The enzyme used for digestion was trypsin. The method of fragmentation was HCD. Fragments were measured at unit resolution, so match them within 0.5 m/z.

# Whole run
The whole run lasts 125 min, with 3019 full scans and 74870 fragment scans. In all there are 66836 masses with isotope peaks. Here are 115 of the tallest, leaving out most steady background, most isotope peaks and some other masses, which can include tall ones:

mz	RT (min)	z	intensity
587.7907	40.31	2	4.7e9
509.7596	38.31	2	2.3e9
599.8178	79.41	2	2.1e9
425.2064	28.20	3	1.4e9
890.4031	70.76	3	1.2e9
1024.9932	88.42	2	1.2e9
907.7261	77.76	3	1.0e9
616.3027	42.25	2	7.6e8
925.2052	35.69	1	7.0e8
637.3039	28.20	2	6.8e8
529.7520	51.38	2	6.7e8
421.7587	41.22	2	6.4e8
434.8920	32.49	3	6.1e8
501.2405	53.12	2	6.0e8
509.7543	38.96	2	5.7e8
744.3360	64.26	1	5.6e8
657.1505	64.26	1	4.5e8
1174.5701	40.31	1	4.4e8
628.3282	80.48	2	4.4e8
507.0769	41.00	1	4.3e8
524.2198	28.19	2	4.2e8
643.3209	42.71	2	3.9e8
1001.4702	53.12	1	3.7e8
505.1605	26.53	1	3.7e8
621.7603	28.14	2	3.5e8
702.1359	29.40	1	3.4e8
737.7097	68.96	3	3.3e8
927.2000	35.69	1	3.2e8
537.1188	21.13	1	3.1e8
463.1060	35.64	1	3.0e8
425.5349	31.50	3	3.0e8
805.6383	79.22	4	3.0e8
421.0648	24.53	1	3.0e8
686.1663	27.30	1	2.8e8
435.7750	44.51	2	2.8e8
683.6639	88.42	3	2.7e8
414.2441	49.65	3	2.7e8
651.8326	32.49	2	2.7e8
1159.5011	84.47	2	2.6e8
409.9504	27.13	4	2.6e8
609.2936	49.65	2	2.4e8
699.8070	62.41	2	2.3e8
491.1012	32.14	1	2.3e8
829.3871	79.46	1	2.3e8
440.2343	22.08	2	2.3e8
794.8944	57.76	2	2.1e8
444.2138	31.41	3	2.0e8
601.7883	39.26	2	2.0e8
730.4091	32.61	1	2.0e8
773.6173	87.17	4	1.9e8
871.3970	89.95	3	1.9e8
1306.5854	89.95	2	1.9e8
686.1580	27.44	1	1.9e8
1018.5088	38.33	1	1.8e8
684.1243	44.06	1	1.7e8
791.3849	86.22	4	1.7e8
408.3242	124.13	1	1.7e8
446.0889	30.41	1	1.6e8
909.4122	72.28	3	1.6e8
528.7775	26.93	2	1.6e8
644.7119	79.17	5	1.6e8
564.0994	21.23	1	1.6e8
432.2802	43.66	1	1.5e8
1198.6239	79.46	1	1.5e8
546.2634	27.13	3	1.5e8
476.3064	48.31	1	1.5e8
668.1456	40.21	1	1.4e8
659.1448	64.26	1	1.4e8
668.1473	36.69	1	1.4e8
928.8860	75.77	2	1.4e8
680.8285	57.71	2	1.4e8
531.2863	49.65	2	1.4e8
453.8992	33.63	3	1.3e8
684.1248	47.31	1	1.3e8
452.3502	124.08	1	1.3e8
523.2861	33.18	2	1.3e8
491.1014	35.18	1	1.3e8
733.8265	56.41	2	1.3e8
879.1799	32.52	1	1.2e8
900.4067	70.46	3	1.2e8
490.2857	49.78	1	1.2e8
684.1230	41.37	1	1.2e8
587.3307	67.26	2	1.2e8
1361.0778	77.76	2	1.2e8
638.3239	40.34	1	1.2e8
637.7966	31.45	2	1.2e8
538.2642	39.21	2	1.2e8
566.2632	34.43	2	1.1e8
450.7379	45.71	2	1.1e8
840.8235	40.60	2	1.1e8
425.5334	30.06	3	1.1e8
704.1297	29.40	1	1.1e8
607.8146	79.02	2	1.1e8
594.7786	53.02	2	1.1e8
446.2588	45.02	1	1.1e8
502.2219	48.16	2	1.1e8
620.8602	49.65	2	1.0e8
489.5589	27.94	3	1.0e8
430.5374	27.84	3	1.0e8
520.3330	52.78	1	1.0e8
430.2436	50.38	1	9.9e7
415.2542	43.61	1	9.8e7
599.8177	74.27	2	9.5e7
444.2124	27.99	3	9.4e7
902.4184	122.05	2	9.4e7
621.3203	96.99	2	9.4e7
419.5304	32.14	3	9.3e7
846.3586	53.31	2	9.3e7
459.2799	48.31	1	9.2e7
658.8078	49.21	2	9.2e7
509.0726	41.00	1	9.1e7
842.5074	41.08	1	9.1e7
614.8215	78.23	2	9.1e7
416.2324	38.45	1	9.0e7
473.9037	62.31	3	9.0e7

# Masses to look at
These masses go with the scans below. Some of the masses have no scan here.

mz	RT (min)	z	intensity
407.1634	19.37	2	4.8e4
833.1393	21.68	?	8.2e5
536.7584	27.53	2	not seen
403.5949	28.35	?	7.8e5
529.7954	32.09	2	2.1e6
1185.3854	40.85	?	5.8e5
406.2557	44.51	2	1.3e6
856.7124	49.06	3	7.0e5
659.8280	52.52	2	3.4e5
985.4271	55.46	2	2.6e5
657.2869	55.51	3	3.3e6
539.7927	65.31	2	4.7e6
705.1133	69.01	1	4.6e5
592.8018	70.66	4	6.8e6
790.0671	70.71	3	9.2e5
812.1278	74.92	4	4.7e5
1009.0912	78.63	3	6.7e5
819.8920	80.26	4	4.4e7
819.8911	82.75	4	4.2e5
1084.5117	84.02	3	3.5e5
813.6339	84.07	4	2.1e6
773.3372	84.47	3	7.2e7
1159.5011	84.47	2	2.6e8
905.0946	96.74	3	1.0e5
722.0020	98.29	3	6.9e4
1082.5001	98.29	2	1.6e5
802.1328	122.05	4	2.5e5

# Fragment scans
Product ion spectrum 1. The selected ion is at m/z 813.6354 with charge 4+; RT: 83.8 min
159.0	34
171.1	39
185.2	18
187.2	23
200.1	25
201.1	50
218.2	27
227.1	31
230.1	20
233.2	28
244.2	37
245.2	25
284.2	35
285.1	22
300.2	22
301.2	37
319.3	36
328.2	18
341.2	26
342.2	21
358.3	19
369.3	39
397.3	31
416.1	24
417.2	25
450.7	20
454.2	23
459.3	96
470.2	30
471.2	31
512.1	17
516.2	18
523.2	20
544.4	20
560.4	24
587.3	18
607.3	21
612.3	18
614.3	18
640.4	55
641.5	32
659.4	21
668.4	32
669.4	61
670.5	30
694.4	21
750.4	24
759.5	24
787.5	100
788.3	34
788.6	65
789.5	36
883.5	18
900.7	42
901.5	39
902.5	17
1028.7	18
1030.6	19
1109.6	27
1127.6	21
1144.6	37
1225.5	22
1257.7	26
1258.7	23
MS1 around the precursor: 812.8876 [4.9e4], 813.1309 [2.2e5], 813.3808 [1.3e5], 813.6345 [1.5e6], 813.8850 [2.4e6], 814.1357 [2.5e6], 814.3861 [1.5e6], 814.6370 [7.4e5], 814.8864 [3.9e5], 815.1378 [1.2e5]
Rank 1: KDPEGLFLQDNIVAEFSVDENGHM[Oxidation]C[Carbamidomethyl]ATAK
Probability correct: 90%
Explained peaks: {"y2": 218.2, "y3": 319.3, "b2": 244.2, "b3": 341.2, "b3^2": 171.1, "b4": 470.2, "b6": 640.4, "b7": 787.5, "b8^2": 450.7, "b9": 1028.7, "b11": 1257.7, "y2-H2O": 200.1, "y2-NH3": 201.1, "b11 M+1": 1258.7}

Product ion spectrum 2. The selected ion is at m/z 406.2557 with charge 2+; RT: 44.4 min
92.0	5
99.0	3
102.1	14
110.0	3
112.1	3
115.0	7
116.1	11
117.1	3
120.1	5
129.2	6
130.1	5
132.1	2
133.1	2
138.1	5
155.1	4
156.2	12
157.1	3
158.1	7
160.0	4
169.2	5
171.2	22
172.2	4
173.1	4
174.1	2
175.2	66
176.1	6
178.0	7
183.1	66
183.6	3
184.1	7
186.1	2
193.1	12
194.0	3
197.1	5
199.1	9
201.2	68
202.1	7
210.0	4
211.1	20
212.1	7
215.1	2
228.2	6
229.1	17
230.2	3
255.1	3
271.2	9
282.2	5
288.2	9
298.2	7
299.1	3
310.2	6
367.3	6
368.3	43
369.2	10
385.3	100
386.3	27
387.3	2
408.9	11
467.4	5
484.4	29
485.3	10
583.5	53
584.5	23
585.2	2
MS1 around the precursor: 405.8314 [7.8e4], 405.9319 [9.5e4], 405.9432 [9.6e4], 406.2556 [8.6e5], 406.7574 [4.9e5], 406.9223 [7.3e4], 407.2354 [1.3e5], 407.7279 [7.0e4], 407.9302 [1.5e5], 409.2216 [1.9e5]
Rank 1: EVVVPIR
Probability correct: 50%
Could also be: EVVVPLR 50%
The sequence fits with Ile and with Leu.
Explained peaks (best match): {"y1": 175.2, "y2": 288.2, "y3": 385.3, "y4": 484.4, "y5": 583.5, "b2": 229.1, "y1-NH3": 158.1, "y2-NH3": 271.2, "y3-H2O": 367.3, "y3-NH3": 368.3, "y4-NH3": 467.4, "b2-H2O": 211.1, "b3-H2O": 310.2, "a1": 102.1, "a2": 201.2, "y3-NH3 M+1": 369.2, "y3 M+1": 386.3, "y4 M+1": 485.3, "y5 M+1": 584.5}

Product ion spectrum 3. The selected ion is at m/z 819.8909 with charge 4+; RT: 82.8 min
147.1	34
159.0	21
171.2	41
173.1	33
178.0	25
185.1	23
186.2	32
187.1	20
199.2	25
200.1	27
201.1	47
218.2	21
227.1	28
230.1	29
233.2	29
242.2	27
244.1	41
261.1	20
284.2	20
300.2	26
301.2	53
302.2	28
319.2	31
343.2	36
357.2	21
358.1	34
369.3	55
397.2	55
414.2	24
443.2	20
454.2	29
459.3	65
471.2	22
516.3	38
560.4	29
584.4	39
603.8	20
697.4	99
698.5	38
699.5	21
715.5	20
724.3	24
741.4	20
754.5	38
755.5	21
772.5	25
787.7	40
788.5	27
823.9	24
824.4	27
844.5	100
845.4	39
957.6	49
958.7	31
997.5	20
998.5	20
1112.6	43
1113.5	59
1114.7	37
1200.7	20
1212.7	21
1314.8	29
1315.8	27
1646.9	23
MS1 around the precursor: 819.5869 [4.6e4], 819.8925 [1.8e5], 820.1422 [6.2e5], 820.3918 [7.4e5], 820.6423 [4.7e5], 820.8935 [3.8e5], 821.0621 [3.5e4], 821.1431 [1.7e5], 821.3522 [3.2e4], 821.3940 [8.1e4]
Rank 1: EDISDPIDLNPC[Carbamidomethyl]SATYSNLGQSRAAM[Oxidation]IPPK
Probability correct: 90%
Explained peaks: {"y1": 147.1, "y2": 244.1, "y3^2": 171.2, "y4": 454.2, "y5^2": 301.2, "b3": 358.1, "b5": 560.4, "b8^2": 443.2, "b10": 1112.6, "y2-NH3 or b2-H2O": 227.1, "y16^3 or y5-NH3": 584.4}

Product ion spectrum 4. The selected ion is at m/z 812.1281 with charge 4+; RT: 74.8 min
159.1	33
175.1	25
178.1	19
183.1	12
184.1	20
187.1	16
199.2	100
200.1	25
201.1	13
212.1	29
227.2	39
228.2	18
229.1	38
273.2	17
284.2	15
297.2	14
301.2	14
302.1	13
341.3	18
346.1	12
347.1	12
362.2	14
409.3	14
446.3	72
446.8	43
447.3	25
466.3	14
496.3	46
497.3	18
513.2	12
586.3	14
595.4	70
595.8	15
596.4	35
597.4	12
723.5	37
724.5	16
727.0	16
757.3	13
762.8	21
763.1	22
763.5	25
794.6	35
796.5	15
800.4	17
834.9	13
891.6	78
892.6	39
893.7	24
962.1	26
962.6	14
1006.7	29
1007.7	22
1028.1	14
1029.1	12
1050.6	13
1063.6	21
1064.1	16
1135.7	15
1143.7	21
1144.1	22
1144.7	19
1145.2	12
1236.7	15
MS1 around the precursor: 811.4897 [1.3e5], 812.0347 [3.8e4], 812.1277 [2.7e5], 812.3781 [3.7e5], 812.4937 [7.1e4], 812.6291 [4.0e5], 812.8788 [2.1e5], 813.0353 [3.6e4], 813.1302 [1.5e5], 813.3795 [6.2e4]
Rank 1: not identified

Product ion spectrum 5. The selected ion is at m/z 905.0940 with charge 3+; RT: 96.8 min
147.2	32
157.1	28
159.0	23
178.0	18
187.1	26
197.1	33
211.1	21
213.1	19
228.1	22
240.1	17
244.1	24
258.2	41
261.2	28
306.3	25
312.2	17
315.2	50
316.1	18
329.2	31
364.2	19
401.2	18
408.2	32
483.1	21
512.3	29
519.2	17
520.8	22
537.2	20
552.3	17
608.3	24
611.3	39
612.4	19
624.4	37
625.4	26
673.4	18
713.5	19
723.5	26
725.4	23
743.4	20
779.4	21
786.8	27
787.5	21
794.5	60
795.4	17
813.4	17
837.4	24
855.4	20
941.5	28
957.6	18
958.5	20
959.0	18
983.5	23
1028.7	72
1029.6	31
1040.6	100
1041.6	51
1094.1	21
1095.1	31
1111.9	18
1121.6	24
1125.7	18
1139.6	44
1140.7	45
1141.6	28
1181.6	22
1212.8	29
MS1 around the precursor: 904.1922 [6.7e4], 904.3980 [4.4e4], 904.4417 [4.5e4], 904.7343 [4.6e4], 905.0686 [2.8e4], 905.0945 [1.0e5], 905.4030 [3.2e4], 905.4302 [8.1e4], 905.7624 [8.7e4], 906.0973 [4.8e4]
Rank 1: GLMEADVNEEGVQEALSFAVSEFNK
Probability correct: 99%
Explained peaks: {"y1": 147.2, "y2": 261.2, "y3": 408.2, "y5": 624.4, "y6": 723.5, "y7": 794.5, "y8": 941.5, "y9": 1028.7, "y10": 1141.6, "y11": 1212.8, "b15^2": 786.8, "y15^2 or b8-NH3": 813.4, "y7 M+1": 795.4, "y9 M+1": 1029.6}

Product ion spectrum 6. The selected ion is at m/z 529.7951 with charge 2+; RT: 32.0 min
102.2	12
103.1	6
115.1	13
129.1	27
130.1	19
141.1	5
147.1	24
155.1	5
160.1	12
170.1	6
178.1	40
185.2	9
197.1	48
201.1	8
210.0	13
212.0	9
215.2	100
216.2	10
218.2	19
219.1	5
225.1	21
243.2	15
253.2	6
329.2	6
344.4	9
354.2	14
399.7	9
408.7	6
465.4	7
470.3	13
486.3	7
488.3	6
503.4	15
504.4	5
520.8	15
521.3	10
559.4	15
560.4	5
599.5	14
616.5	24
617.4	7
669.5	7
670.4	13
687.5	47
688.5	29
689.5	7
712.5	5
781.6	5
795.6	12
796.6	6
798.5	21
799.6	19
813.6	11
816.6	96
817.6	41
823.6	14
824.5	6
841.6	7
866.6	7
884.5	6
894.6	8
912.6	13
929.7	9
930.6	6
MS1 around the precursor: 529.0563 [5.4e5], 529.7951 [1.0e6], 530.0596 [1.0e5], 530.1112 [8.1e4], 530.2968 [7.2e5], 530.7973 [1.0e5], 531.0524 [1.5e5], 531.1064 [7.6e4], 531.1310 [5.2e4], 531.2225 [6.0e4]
Rank 1: ELEALREAK
Probability correct: 99%
Explained peaks: {"y1": 147.1, "y2": 218.2, "y4": 503.4, "y5": 616.5, "y6": 687.5, "y7": 816.6, "y8": 929.7, "y8^2": 465.4, "b2": 243.2, "b6": 712.5, "b7": 841.6, "b8": 912.6, "y1-H2O": 129.1, "y2-NH3": 201.1, "y3-H2O": 329.2, "y4-NH3": 486.3, "y5-NH3": 599.5, "y6-H2O": 669.5, "y6-NH3": 670.4, "y7-H2O": 798.5, "b2-H2O": 225.1, "b3-H2O": 354.2, "b7-H2O": 823.6, "b8-H2O": 894.6, "a1": 102.2, "a2": 215.2, "a8": 884.5, "y6^2 or a3": 344.4, "parent-H2O^2": 520.8, "y4 M+1": 504.4, "y5 M+1": 617.4, "y7 M+1": 817.6, "y8 M+1": 930.6}

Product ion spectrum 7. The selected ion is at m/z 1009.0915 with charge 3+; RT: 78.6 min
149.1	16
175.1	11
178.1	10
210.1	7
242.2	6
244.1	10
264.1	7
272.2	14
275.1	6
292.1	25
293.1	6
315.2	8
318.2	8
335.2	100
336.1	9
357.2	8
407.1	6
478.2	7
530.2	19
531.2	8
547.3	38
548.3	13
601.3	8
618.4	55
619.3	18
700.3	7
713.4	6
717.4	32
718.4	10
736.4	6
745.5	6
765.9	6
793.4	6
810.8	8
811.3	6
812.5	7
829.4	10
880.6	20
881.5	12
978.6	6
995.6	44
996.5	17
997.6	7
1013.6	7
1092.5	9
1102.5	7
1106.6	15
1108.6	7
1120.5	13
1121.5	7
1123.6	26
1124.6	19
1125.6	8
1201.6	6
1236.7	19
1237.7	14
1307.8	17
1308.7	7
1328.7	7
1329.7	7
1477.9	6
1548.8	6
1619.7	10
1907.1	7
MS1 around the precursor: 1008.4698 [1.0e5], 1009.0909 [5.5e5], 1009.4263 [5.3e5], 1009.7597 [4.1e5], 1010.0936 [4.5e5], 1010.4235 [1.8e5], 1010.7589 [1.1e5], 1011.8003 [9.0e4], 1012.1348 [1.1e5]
Rank 1: MC[Carbamidomethyl]ADEEC[Carbamidomethyl]SHPISMAVALQDYVAPDC[Carbamidomethyl]R
Probability correct: 99%
Explained peaks: {"y1": 175.1, "y4": 547.3, "y5": 618.4, "y6": 717.4, "y7": 880.6, "y8": 995.6, "y9": 1123.6, "y10": 1236.7, "y11": 1307.8, "y13": 1477.9, "b2": 292.1, "b4": 478.2, "b6": 736.4, "b9": 1120.5, "b13": 1548.8, "b14": 1619.7, "y2-NH3": 318.2, "y5-NH3": 601.3, "y8-NH3": 978.6, "y9-NH3": 1106.6, "b9-H2O": 1102.5, "b13-H2O^2": 765.9, "a2": 264.1, "a9": 1092.5, "y2 or a3": 335.2, "y4 M+1": 548.3, "y5 M+1": 619.3, "y6 M+1": 718.4, "y7 M+1": 881.5, "y8 M+1": 996.5, "b9 M+1": 1121.5, "y9 M+1": 1124.6, "y10 M+1": 1237.7, "y11 M+1": 1308.7}

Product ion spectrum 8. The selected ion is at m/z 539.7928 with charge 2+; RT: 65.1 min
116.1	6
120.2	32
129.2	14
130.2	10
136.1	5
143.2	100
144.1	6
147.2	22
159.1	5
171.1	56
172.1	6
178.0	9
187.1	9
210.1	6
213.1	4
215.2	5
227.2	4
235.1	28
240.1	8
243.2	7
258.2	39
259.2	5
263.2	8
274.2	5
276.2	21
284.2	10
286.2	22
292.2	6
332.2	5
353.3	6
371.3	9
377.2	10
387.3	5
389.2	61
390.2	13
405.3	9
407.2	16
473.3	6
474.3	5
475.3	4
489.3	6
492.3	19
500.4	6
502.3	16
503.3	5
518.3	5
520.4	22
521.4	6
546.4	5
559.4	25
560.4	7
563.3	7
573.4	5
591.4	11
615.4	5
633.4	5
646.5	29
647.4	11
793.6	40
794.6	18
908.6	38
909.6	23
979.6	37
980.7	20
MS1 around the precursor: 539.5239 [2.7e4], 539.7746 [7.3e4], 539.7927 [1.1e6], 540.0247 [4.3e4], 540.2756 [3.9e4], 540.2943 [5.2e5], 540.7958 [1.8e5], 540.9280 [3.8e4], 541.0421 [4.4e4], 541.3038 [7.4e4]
Rank 1: VADFSGLLEK
Probability correct: 99%
Explained peaks: {"y1": 147.2, "y2": 276.2, "y3": 389.2, "y5": 559.4, "y6": 646.5, "y7": 793.6, "y8": 908.6, "y9": 979.6, "b2": 171.1, "b3": 286.2, "b5": 520.4, "y1-H2O": 129.2, "y3-H2O": 371.3, "a2": 143.2, "a3": 258.2, "a4": 405.3, "a5": 492.3, "y4 or b5-H2O": 502.3, "immonium F": 120.2, "y3 M+1": 390.2, "b5 M+1": 521.4, "y5 M+1": 560.4, "y6 M+1": 647.4, "y7 M+1": 794.6, "y8 M+1": 909.6, "y9 M+1": 980.7}

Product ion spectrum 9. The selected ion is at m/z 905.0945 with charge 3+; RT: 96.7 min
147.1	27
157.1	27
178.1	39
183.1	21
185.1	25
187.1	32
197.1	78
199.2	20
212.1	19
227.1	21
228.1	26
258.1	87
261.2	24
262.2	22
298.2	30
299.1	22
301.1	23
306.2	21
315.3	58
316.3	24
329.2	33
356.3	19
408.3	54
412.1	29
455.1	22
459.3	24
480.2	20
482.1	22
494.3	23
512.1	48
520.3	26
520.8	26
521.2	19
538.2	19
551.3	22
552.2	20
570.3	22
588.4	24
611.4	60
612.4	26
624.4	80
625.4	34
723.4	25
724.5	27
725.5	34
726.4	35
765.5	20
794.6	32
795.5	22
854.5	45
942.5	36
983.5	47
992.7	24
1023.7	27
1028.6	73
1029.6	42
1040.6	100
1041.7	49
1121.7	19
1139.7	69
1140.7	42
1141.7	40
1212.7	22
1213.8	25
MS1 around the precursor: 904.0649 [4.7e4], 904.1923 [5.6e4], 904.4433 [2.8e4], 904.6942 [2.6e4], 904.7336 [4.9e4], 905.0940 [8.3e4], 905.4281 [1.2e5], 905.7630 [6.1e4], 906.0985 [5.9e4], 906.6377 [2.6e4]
Same precursor as scan 5 and at about the same time. Recurring here: that scan's y2, y3, y5, y6, y7, y9, y10 and y11.
Rank 1: GLMEADVNEEGVQEALSFAVSEFNK
Probability correct: 90%
Explained peaks: {"y1": 147.1, "y2": 261.2, "y3": 408.3, "y5": 624.4, "y6": 723.4, "y7": 794.6, "y9": 1028.6, "y10": 1141.7, "y11": 1212.7, "y17^2": 942.5, "y4-NH3": 520.3, "y5 M+1": 625.4, "y9 M+1": 1029.6}

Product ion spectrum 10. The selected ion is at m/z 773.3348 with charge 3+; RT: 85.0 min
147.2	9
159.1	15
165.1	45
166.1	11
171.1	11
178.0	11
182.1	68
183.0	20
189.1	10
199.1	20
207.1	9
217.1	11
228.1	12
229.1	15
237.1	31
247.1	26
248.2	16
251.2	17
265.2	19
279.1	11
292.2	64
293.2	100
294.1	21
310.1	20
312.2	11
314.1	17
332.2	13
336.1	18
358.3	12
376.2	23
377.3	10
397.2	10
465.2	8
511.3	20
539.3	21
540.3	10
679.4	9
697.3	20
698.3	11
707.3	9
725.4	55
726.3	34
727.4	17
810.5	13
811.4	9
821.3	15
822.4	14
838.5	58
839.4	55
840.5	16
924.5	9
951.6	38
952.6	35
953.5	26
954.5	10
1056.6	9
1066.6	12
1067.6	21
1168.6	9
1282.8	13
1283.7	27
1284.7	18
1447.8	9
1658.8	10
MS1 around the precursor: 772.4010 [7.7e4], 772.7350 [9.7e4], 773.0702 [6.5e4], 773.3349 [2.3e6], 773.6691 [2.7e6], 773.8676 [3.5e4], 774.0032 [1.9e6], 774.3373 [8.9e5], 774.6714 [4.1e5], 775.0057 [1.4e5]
Rank 1: GNDDHWIIDTDYETYAVQY
Probability correct: 90%
Explained peaks: {"y1": 182.1, "y2": 310.1, "b5": 539.3, "b6": 725.4, "b8": 951.6, "b9": 1066.6, "b11": 1282.8, "y2-H2O": 292.2, "y2-NH3": 293.2, "b6-H2O": 707.3, "b7-NH3": 821.3, "a5": 511.3, "a6": 697.3, "b7 or b14^2": 838.5, "immonium W": 159.1, "b5 M+1": 540.3}

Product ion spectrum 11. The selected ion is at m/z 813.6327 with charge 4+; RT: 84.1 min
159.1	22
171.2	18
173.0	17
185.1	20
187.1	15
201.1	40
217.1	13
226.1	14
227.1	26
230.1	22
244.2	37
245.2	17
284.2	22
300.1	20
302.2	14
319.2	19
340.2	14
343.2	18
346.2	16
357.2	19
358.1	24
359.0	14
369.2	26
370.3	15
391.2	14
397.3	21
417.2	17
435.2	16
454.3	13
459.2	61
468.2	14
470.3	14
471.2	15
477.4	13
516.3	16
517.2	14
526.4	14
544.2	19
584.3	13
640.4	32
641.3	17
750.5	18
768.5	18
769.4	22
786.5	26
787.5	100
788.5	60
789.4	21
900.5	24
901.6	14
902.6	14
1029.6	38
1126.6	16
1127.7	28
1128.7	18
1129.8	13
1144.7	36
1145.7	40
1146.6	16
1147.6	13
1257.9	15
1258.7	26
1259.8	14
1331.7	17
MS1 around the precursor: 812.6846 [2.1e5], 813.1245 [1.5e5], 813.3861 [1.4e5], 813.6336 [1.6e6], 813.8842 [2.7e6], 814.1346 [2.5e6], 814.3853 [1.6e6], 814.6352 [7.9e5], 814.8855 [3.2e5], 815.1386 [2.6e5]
The same precursor as scan 1 and at about the same time. Shared peaks include that scan's b2, b3^2, b4, b6, b7, b11 and y3.
Rank 1: KDPEGLFLQDNIVAEFSVDENGHM[Oxidation]C[Carbamidomethyl]ATAK
Probability correct: 80%
Could also be: something unlisted 20%
Explained peaks: {"y3": 319.2, "b2": 244.2, "b3^2": 171.2, "b4": 470.3, "b6": 640.4, "b7": 787.5, "b8": 900.5, "b11": 1257.9, "y2-NH3": 201.1, "y3-NH3": 302.2, "b2-H2O": 226.1, "b7-H2O": 769.4, "b10-NH3": 1126.6, "b6 M+1": 641.3, "b7 M+1": 788.5, "b8 M+1": 901.6}

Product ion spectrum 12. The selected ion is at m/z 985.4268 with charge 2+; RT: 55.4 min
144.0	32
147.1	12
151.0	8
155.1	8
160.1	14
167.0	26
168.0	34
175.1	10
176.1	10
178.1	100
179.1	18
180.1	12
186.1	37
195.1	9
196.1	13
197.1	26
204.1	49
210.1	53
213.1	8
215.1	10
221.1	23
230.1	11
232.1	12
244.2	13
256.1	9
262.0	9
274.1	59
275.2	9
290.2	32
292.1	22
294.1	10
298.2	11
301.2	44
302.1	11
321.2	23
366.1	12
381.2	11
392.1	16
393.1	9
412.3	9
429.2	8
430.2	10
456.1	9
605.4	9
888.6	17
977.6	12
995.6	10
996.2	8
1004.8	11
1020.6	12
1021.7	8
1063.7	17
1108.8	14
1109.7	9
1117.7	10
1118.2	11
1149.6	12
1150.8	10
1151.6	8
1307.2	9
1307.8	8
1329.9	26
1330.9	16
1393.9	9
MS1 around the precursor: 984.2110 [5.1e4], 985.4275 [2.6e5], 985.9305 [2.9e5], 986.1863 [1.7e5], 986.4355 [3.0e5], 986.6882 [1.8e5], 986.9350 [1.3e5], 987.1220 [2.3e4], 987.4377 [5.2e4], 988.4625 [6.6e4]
Rank 1: C[Carbamidomethyl]C[Carbamidomethyl]AADDKEGC[Carbamidomethyl]FLLEGPK
Probability correct: 90%
Explained peaks: {"y1": 147.1, "y2": 244.2, "y3": 301.2, "y4": 430.2, "y9": 1020.6, "y10": 1149.6, "b2": 321.2, "b3": 392.1, "y9 M+1": 1021.7, "y10 M+1": 1150.8}

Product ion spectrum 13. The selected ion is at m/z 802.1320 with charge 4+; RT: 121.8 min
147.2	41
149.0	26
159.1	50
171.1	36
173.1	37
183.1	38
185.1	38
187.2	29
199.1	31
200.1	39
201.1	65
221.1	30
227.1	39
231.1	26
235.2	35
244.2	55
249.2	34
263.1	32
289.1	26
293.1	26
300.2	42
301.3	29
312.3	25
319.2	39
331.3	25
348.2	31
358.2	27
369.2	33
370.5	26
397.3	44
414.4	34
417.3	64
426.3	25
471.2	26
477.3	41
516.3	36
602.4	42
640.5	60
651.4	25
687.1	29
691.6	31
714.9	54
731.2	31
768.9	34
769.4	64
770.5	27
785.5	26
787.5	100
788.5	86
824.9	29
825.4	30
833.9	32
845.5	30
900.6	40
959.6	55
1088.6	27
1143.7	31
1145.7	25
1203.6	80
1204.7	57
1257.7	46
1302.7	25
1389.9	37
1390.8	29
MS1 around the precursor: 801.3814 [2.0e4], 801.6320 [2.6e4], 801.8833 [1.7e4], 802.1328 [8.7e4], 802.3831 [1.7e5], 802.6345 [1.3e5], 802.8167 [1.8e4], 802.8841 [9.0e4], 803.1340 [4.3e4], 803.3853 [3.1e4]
Rank 1: [Carbamidomethyl]-YGGFM[Oxidation]KKMDELYPLEVEEEANGGEVLGK
Probability correct: 15%
Could also be: YGGFM[Oxidation]KKMDELYPLEVEEE[Carbamidomethyl]ANGGEVLGK 10%; YGGFM[Oxidation]KKM[Carbamidomethyl]DELYPLEVEEEANGGEVLGK 10%; something unlisted 65%
The peaks do not settle the modification site.
Explained peaks (best match): {"y1": 147.2, "y6": 602.4, "b1": 221.1, "b12^2": 768.9, "b22^2": 1302.7, "y2-NH3": 187.2}

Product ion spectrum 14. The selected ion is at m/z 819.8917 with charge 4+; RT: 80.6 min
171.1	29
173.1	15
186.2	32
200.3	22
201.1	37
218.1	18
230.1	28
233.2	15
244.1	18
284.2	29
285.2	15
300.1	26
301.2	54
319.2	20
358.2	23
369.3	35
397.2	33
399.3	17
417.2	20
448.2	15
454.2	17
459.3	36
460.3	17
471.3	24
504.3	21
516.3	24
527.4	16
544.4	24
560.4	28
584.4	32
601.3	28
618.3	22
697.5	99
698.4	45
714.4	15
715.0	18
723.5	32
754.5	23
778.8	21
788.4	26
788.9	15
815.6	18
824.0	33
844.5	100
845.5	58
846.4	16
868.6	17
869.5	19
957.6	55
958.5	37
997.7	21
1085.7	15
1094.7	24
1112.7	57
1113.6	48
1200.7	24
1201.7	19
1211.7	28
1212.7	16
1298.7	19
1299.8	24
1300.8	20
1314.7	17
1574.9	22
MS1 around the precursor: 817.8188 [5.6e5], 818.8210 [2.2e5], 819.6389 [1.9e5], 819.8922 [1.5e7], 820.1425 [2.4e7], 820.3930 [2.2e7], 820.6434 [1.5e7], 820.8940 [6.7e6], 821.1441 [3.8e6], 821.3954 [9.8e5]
Rank 1: MILGWWRDQIQDLEVLSGSDSMPMNEPK picked at isotope +1
Probability correct: 80%
Could also be: something unlisted 20%
Explained peaks: {"y2": 244.1, "y5": 618.3, "b3": 358.2, "b5": 601.3, "b5^2": 301.2, "b10": 1299.8, "b11^2": 714.4, "b4-H2O": 397.2, "b10 M+1": 1300.8}

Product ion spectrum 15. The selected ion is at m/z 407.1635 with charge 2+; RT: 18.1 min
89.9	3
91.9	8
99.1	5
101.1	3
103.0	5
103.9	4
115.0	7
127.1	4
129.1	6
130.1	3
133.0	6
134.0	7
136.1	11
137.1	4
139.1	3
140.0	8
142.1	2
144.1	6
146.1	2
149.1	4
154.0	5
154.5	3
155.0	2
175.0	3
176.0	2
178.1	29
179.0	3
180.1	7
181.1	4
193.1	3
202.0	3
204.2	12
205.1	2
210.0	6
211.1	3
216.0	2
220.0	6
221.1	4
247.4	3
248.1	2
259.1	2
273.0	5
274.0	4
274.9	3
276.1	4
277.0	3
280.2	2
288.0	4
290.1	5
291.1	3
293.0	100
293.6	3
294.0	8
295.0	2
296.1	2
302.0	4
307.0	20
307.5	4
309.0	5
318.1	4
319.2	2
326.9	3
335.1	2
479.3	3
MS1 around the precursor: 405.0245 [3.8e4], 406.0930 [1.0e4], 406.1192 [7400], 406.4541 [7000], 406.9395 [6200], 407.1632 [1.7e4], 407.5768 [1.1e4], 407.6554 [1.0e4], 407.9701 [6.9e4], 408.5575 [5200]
Rank 1: no confident match

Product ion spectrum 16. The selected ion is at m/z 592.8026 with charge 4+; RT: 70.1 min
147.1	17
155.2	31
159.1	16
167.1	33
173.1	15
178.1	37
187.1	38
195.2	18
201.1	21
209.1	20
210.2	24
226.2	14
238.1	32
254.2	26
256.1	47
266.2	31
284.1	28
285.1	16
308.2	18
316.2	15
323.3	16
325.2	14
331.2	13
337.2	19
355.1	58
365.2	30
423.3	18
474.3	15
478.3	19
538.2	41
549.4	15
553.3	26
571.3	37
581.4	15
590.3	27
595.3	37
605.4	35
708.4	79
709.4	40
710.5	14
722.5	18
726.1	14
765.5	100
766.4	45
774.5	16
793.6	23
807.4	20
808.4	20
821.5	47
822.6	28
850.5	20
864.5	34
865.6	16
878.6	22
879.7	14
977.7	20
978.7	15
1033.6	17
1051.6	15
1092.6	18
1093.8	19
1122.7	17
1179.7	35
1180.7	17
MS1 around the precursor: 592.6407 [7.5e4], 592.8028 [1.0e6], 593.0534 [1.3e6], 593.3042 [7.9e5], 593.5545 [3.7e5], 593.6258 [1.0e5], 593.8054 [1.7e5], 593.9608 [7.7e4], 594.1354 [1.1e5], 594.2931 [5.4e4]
Rank 1: AVGHLDDLPGTLSDLSDLH[Carbamidomethyl]AHK
Probability correct: 45%
Could also be: AVGHLDDLPGTLSDLSD[Carbamidomethyl]LHAHK 20%; AVGHLDDLPGTLSD[Carbamidomethyl]LSDLHAHK 5%; something unlisted 30%
The peaks do not settle the modification site.
Explained peaks (best match): {"y1": 147.1, "y2": 284.1, "y3": 355.1, "y4": 549.4, "y7": 864.5, "y8": 977.7, "y9": 1092.6, "y10": 1179.7, "y10^2": 590.3, "y13^2": 726.1, "y14^2": 774.5, "b4": 365.2, "b5": 478.3, "b7": 708.4, "b8": 821.5, "b12^2": 595.3, "y2-H2O": 266.2, "b3-H2O": 210.2, "y3-H2O or a4": 337.2, "b7 M+1": 709.4, "b8 M+1": 822.6, "y7 M+1": 865.6, "y8 M+1": 978.7, "y10 M+1": 1180.7}

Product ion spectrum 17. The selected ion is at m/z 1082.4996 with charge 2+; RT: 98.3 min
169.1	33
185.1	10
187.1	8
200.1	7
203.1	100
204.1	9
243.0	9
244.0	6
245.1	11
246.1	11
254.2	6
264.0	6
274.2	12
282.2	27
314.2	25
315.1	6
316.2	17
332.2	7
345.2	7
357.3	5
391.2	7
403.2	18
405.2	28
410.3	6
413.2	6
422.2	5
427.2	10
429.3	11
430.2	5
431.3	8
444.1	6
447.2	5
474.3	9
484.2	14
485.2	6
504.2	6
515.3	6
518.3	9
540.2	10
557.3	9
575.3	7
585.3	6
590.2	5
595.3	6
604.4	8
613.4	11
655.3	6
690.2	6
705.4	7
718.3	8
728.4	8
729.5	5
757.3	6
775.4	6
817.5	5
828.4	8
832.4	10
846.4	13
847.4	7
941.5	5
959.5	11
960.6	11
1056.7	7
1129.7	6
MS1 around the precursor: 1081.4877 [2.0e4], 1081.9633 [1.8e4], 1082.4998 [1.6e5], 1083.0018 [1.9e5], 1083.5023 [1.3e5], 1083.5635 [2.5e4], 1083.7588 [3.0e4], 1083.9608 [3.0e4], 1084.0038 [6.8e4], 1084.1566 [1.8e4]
Rank 1: DEC[Carbamidomethyl]LEAGALFQDPSFPALPS
Probability correct: 98%
Explained peaks: {"y2": 203.1, "y3": 316.2, "b2": 245.1, "b3": 405.2, "b4": 518.3, "b7": 775.4, "b8": 846.4, "b9": 959.5, "y2-H2O": 185.1, "y6-H2O": 613.4, "b7-H2O": 757.3, "b8-H2O": 828.4, "b9-H2O": 941.5, "a6": 690.2, "b6 or y7": 718.3, "b8 M+1": 847.4}

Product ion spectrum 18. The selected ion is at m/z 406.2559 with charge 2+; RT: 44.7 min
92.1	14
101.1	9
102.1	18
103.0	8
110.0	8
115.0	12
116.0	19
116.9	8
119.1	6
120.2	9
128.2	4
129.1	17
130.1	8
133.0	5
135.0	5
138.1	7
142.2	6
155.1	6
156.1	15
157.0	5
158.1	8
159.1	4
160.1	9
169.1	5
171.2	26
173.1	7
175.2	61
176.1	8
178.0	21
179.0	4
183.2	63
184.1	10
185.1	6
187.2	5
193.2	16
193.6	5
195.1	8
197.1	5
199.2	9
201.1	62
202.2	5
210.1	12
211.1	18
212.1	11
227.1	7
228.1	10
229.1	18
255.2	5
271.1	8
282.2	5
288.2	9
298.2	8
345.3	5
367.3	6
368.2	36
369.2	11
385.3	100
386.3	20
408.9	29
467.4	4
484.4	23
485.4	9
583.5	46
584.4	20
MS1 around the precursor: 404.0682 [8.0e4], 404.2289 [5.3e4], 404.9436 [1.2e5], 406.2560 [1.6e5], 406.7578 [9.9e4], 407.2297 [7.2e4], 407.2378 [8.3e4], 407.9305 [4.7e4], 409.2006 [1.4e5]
Rank 1: EVVVPIR
Probability correct: 50%
Could also be: EVVVPLR 50%
The sequence fits with Ile and with Leu.
Explained peaks (best match): {"y1": 175.2, "y2": 288.2, "y3": 385.3, "y4": 484.4, "y5": 583.5, "b2": 229.1, "y1-NH3": 158.1, "y3-H2O": 367.3, "y3-NH3": 368.2, "y4-NH3": 467.4, "b2-H2O": 211.1, "a1": 102.1, "a2": 201.1, "y3-NH3 M+1": 369.2, "y3 M+1": 386.3, "y4 M+1": 485.4, "y5 M+1": 584.4}

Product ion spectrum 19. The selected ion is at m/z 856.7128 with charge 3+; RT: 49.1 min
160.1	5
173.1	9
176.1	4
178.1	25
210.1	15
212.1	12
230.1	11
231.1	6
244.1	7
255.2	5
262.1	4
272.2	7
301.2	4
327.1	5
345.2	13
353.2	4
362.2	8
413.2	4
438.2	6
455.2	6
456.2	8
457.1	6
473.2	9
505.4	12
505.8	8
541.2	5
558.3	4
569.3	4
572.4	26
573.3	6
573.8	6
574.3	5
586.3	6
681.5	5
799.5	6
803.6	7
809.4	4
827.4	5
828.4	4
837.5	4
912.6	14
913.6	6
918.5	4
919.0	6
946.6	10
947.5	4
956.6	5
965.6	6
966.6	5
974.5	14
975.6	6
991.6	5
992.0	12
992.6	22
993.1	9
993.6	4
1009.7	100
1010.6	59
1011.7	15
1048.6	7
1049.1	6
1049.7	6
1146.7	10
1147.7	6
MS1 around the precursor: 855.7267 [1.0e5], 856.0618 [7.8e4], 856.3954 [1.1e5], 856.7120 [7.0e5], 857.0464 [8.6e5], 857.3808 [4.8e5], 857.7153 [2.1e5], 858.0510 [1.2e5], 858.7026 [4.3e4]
Rank 1: DGGDQIFTEEDSGAHPPQDAQTPR
Probability correct: 99%
Explained peaks: {"y2": 272.2, "y5": 572.4, "y8": 912.6, "y9": 1009.7, "y9^2": 505.4, "y10": 1146.7, "y13^2": 681.5, "y15^2": 803.6, "y17^2": 918.5, "y18^2": 992.0, "y19^2": 1048.6, "b2": 173.1, "b3": 230.1, "b4": 345.2, "b5": 473.2, "b6": 586.3, "y2-NH3": 255.2, "y9-H2O": 991.6, "b3-H2O": 212.1, "b4-H2O": 327.1, "b5-H2O": 455.2, "b5-NH3": 456.2, "b6-NH3": 569.3, "a6": 558.3, "y5 M+1": 573.3, "y8 M+1": 913.6, "y9 M+1": 1010.6, "y10 M+1": 1147.7}

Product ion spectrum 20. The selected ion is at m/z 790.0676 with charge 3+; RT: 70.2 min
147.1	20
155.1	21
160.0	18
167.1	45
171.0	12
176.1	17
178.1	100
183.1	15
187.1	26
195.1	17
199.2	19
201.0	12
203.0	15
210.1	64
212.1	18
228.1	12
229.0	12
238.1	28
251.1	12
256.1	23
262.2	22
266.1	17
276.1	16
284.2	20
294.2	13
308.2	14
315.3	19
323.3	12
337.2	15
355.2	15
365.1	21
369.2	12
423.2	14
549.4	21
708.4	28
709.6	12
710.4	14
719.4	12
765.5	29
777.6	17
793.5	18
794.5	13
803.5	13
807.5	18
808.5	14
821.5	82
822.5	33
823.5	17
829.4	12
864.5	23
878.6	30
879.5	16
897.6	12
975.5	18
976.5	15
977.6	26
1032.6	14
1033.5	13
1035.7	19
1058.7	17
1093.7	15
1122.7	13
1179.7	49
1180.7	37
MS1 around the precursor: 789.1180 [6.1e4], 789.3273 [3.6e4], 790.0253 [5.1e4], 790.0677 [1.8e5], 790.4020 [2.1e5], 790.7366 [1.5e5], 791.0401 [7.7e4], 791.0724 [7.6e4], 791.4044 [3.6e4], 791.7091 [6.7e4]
Rank 1: AVGHLDDLPGTLSDLSDLH[Carbamidomethyl]AHK
Probability correct: 75%
Could also be: something unlisted 25%
Explained peaks: {"y1": 147.1, "y2": 284.2, "y3^2": 178.1, "y4": 549.4, "y6": 777.6, "y7": 864.5, "y8": 977.6, "y10": 1179.7, "b4^2": 183.1, "b7": 708.4, "b8": 821.5, "b10": 975.5, "a8": 793.5, "y3-H2O or a4": 337.2, "b7 M+1": 709.6, "b8 M+1": 822.5, "y10 M+1": 1180.7}

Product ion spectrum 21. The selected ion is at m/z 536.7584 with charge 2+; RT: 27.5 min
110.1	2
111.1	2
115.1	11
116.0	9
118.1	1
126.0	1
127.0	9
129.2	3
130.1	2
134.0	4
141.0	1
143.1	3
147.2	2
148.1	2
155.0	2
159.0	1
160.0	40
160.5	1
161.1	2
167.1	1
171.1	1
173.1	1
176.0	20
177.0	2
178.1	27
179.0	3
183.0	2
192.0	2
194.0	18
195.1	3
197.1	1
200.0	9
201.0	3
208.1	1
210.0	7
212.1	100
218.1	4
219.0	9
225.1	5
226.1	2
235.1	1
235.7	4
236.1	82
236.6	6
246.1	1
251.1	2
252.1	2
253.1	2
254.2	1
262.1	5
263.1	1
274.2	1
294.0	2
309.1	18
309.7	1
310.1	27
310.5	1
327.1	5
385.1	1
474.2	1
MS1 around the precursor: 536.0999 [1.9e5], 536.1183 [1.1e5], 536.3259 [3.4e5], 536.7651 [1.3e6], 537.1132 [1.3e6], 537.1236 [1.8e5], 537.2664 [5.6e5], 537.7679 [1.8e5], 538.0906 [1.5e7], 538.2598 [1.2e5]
Rank 1: SHC[Carbamidomethyl]IAEIDK
Probability correct: 90%
Explained peaks: {"y1": 147.2, "y2": 262.1, "b2": 225.1, "y1-H2O": 129.2}

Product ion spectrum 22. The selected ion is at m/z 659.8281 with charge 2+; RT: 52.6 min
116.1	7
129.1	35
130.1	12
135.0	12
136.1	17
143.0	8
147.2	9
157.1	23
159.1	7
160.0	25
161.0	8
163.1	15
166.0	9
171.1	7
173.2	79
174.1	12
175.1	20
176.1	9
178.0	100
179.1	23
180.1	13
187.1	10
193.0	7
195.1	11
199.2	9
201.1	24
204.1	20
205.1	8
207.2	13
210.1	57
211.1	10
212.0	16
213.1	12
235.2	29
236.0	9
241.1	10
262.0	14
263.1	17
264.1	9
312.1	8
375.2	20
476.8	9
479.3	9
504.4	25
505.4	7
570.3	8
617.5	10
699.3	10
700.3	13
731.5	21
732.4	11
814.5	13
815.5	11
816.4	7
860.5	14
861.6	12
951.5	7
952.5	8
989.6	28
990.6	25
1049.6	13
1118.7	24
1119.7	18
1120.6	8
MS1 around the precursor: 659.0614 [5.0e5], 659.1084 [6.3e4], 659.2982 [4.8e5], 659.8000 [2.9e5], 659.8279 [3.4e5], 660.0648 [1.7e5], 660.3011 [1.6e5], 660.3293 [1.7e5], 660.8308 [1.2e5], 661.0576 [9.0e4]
Rank 1: SLEEENIESLR
Probability correct: 99%
Explained peaks: {"y1": 175.1, "y3": 375.2, "y4": 504.4, "y5": 617.5, "y6": 731.5, "y7": 860.5, "y8": 989.6, "y9": 1118.7, "b2": 201.1, "y1-H2O": 157.1, "b3-H2O": 312.1, "b5-H2O": 570.3, "a2": 173.2, "y4 M+1": 505.4, "y6 M+1": 732.4, "y9 M+1": 1119.7}

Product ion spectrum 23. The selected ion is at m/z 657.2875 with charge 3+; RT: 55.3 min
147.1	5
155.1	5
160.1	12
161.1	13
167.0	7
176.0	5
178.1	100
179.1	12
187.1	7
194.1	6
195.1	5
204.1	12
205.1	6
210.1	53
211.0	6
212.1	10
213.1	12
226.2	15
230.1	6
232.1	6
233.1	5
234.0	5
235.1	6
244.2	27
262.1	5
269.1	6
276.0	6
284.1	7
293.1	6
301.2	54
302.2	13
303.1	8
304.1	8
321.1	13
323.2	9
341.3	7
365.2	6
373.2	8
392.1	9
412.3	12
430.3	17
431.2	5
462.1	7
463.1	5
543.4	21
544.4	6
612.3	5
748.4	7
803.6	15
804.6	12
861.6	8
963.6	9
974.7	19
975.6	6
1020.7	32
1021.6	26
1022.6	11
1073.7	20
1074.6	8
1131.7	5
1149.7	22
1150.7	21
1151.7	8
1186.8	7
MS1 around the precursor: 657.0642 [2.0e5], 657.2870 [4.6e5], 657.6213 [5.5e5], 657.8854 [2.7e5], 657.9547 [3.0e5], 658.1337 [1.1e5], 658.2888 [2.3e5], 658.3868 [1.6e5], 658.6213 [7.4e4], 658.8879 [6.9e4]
Same neutral mass as scan 12, at another charge and at about the same time. Shared peaks include scan 12's b2, b3, y1, y2, y3, y4, y9 and y10.
Rank 1: C[Carbamidomethyl]C[Carbamidomethyl]AADDKEGC[Carbamidomethyl]FLLEGPK
Probability correct: 99%
Explained peaks: {"y1": 147.1, "y2": 244.2, "y3": 301.2, "y4": 430.3, "y5": 543.4, "y7": 803.6, "y8": 963.6, "y9": 1020.7, "y10": 1149.7, "b2": 321.1, "b2^2": 161.1, "b3": 392.1, "y2-H2O": 226.2, "y3-NH3": 284.1, "y4-H2O": 412.3, "y10-H2O": 1131.7, "a2": 293.1, "y4 M+1": 431.2, "y5 M+1": 544.4, "y9 M+1": 1021.6}

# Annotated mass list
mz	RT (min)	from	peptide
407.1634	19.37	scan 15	unknown
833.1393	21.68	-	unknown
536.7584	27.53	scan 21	SHC[Carbamidomethyl]IAEIDK
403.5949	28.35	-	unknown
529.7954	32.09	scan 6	ELEALREAK
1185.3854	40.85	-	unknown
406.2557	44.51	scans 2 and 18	EVVVPIR (I or L uncertain)
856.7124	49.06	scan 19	DGGDQIFTEEDSGAHPPQDAQTPR
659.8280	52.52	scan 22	SLEEENIESLR
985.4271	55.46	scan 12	C[Carbamidomethyl]C[Carbamidomethyl]AADDKEGC[Carbamidomethyl]FLLEGPK
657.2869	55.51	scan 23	C[Carbamidomethyl]C[Carbamidomethyl]AADDKEGC[Carbamidomethyl]FLLEGPK
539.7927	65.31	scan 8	VADFSGLLEK
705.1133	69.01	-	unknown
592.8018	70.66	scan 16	AVGHLDDLPGTLSDLSDLH[Carbamidomethyl]AHK (only a guess)
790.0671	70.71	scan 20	AVGHLDDLPGTLSDLSDLH[Carbamidomethyl]AHK (uncertain)
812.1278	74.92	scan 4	unknown
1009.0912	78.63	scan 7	MC[Carbamidomethyl]ADEEC[Carbamidomethyl]SHPISMAVALQDYVAPDC[Carbamidomethyl]R
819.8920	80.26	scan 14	MILGWWRDQIQDLEVLSGSDSMPMNEPK picked at isotope +1 (uncertain)
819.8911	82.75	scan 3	EDISDPIDLNPC[Carbamidomethyl]SATYSNLGQSRAAM[Oxidation]IPPK
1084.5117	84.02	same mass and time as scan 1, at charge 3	KDPEGLFLQDNIVAEFSVDENGHM[Oxidation]C[Carbamidomethyl]ATAK
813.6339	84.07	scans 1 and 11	KDPEGLFLQDNIVAEFSVDENGHM[Oxidation]C[Carbamidomethyl]ATAK
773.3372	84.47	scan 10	GNDDHWIIDTDYETYAVQY
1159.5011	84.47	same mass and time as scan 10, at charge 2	GNDDHWIIDTDYETYAVQY
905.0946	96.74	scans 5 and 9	GLMEADVNEEGVQEALSFAVSEFNK
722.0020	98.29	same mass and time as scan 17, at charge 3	DEC[Carbamidomethyl]LEAGALFQDPSFPALPS
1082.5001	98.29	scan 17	DEC[Carbamidomethyl]LEAGALFQDPSFPALPS
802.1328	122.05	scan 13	[Carbamidomethyl]-YGGFM[Oxidation]KKMDELYPLEVEEEANGGEVLGK (only a guess)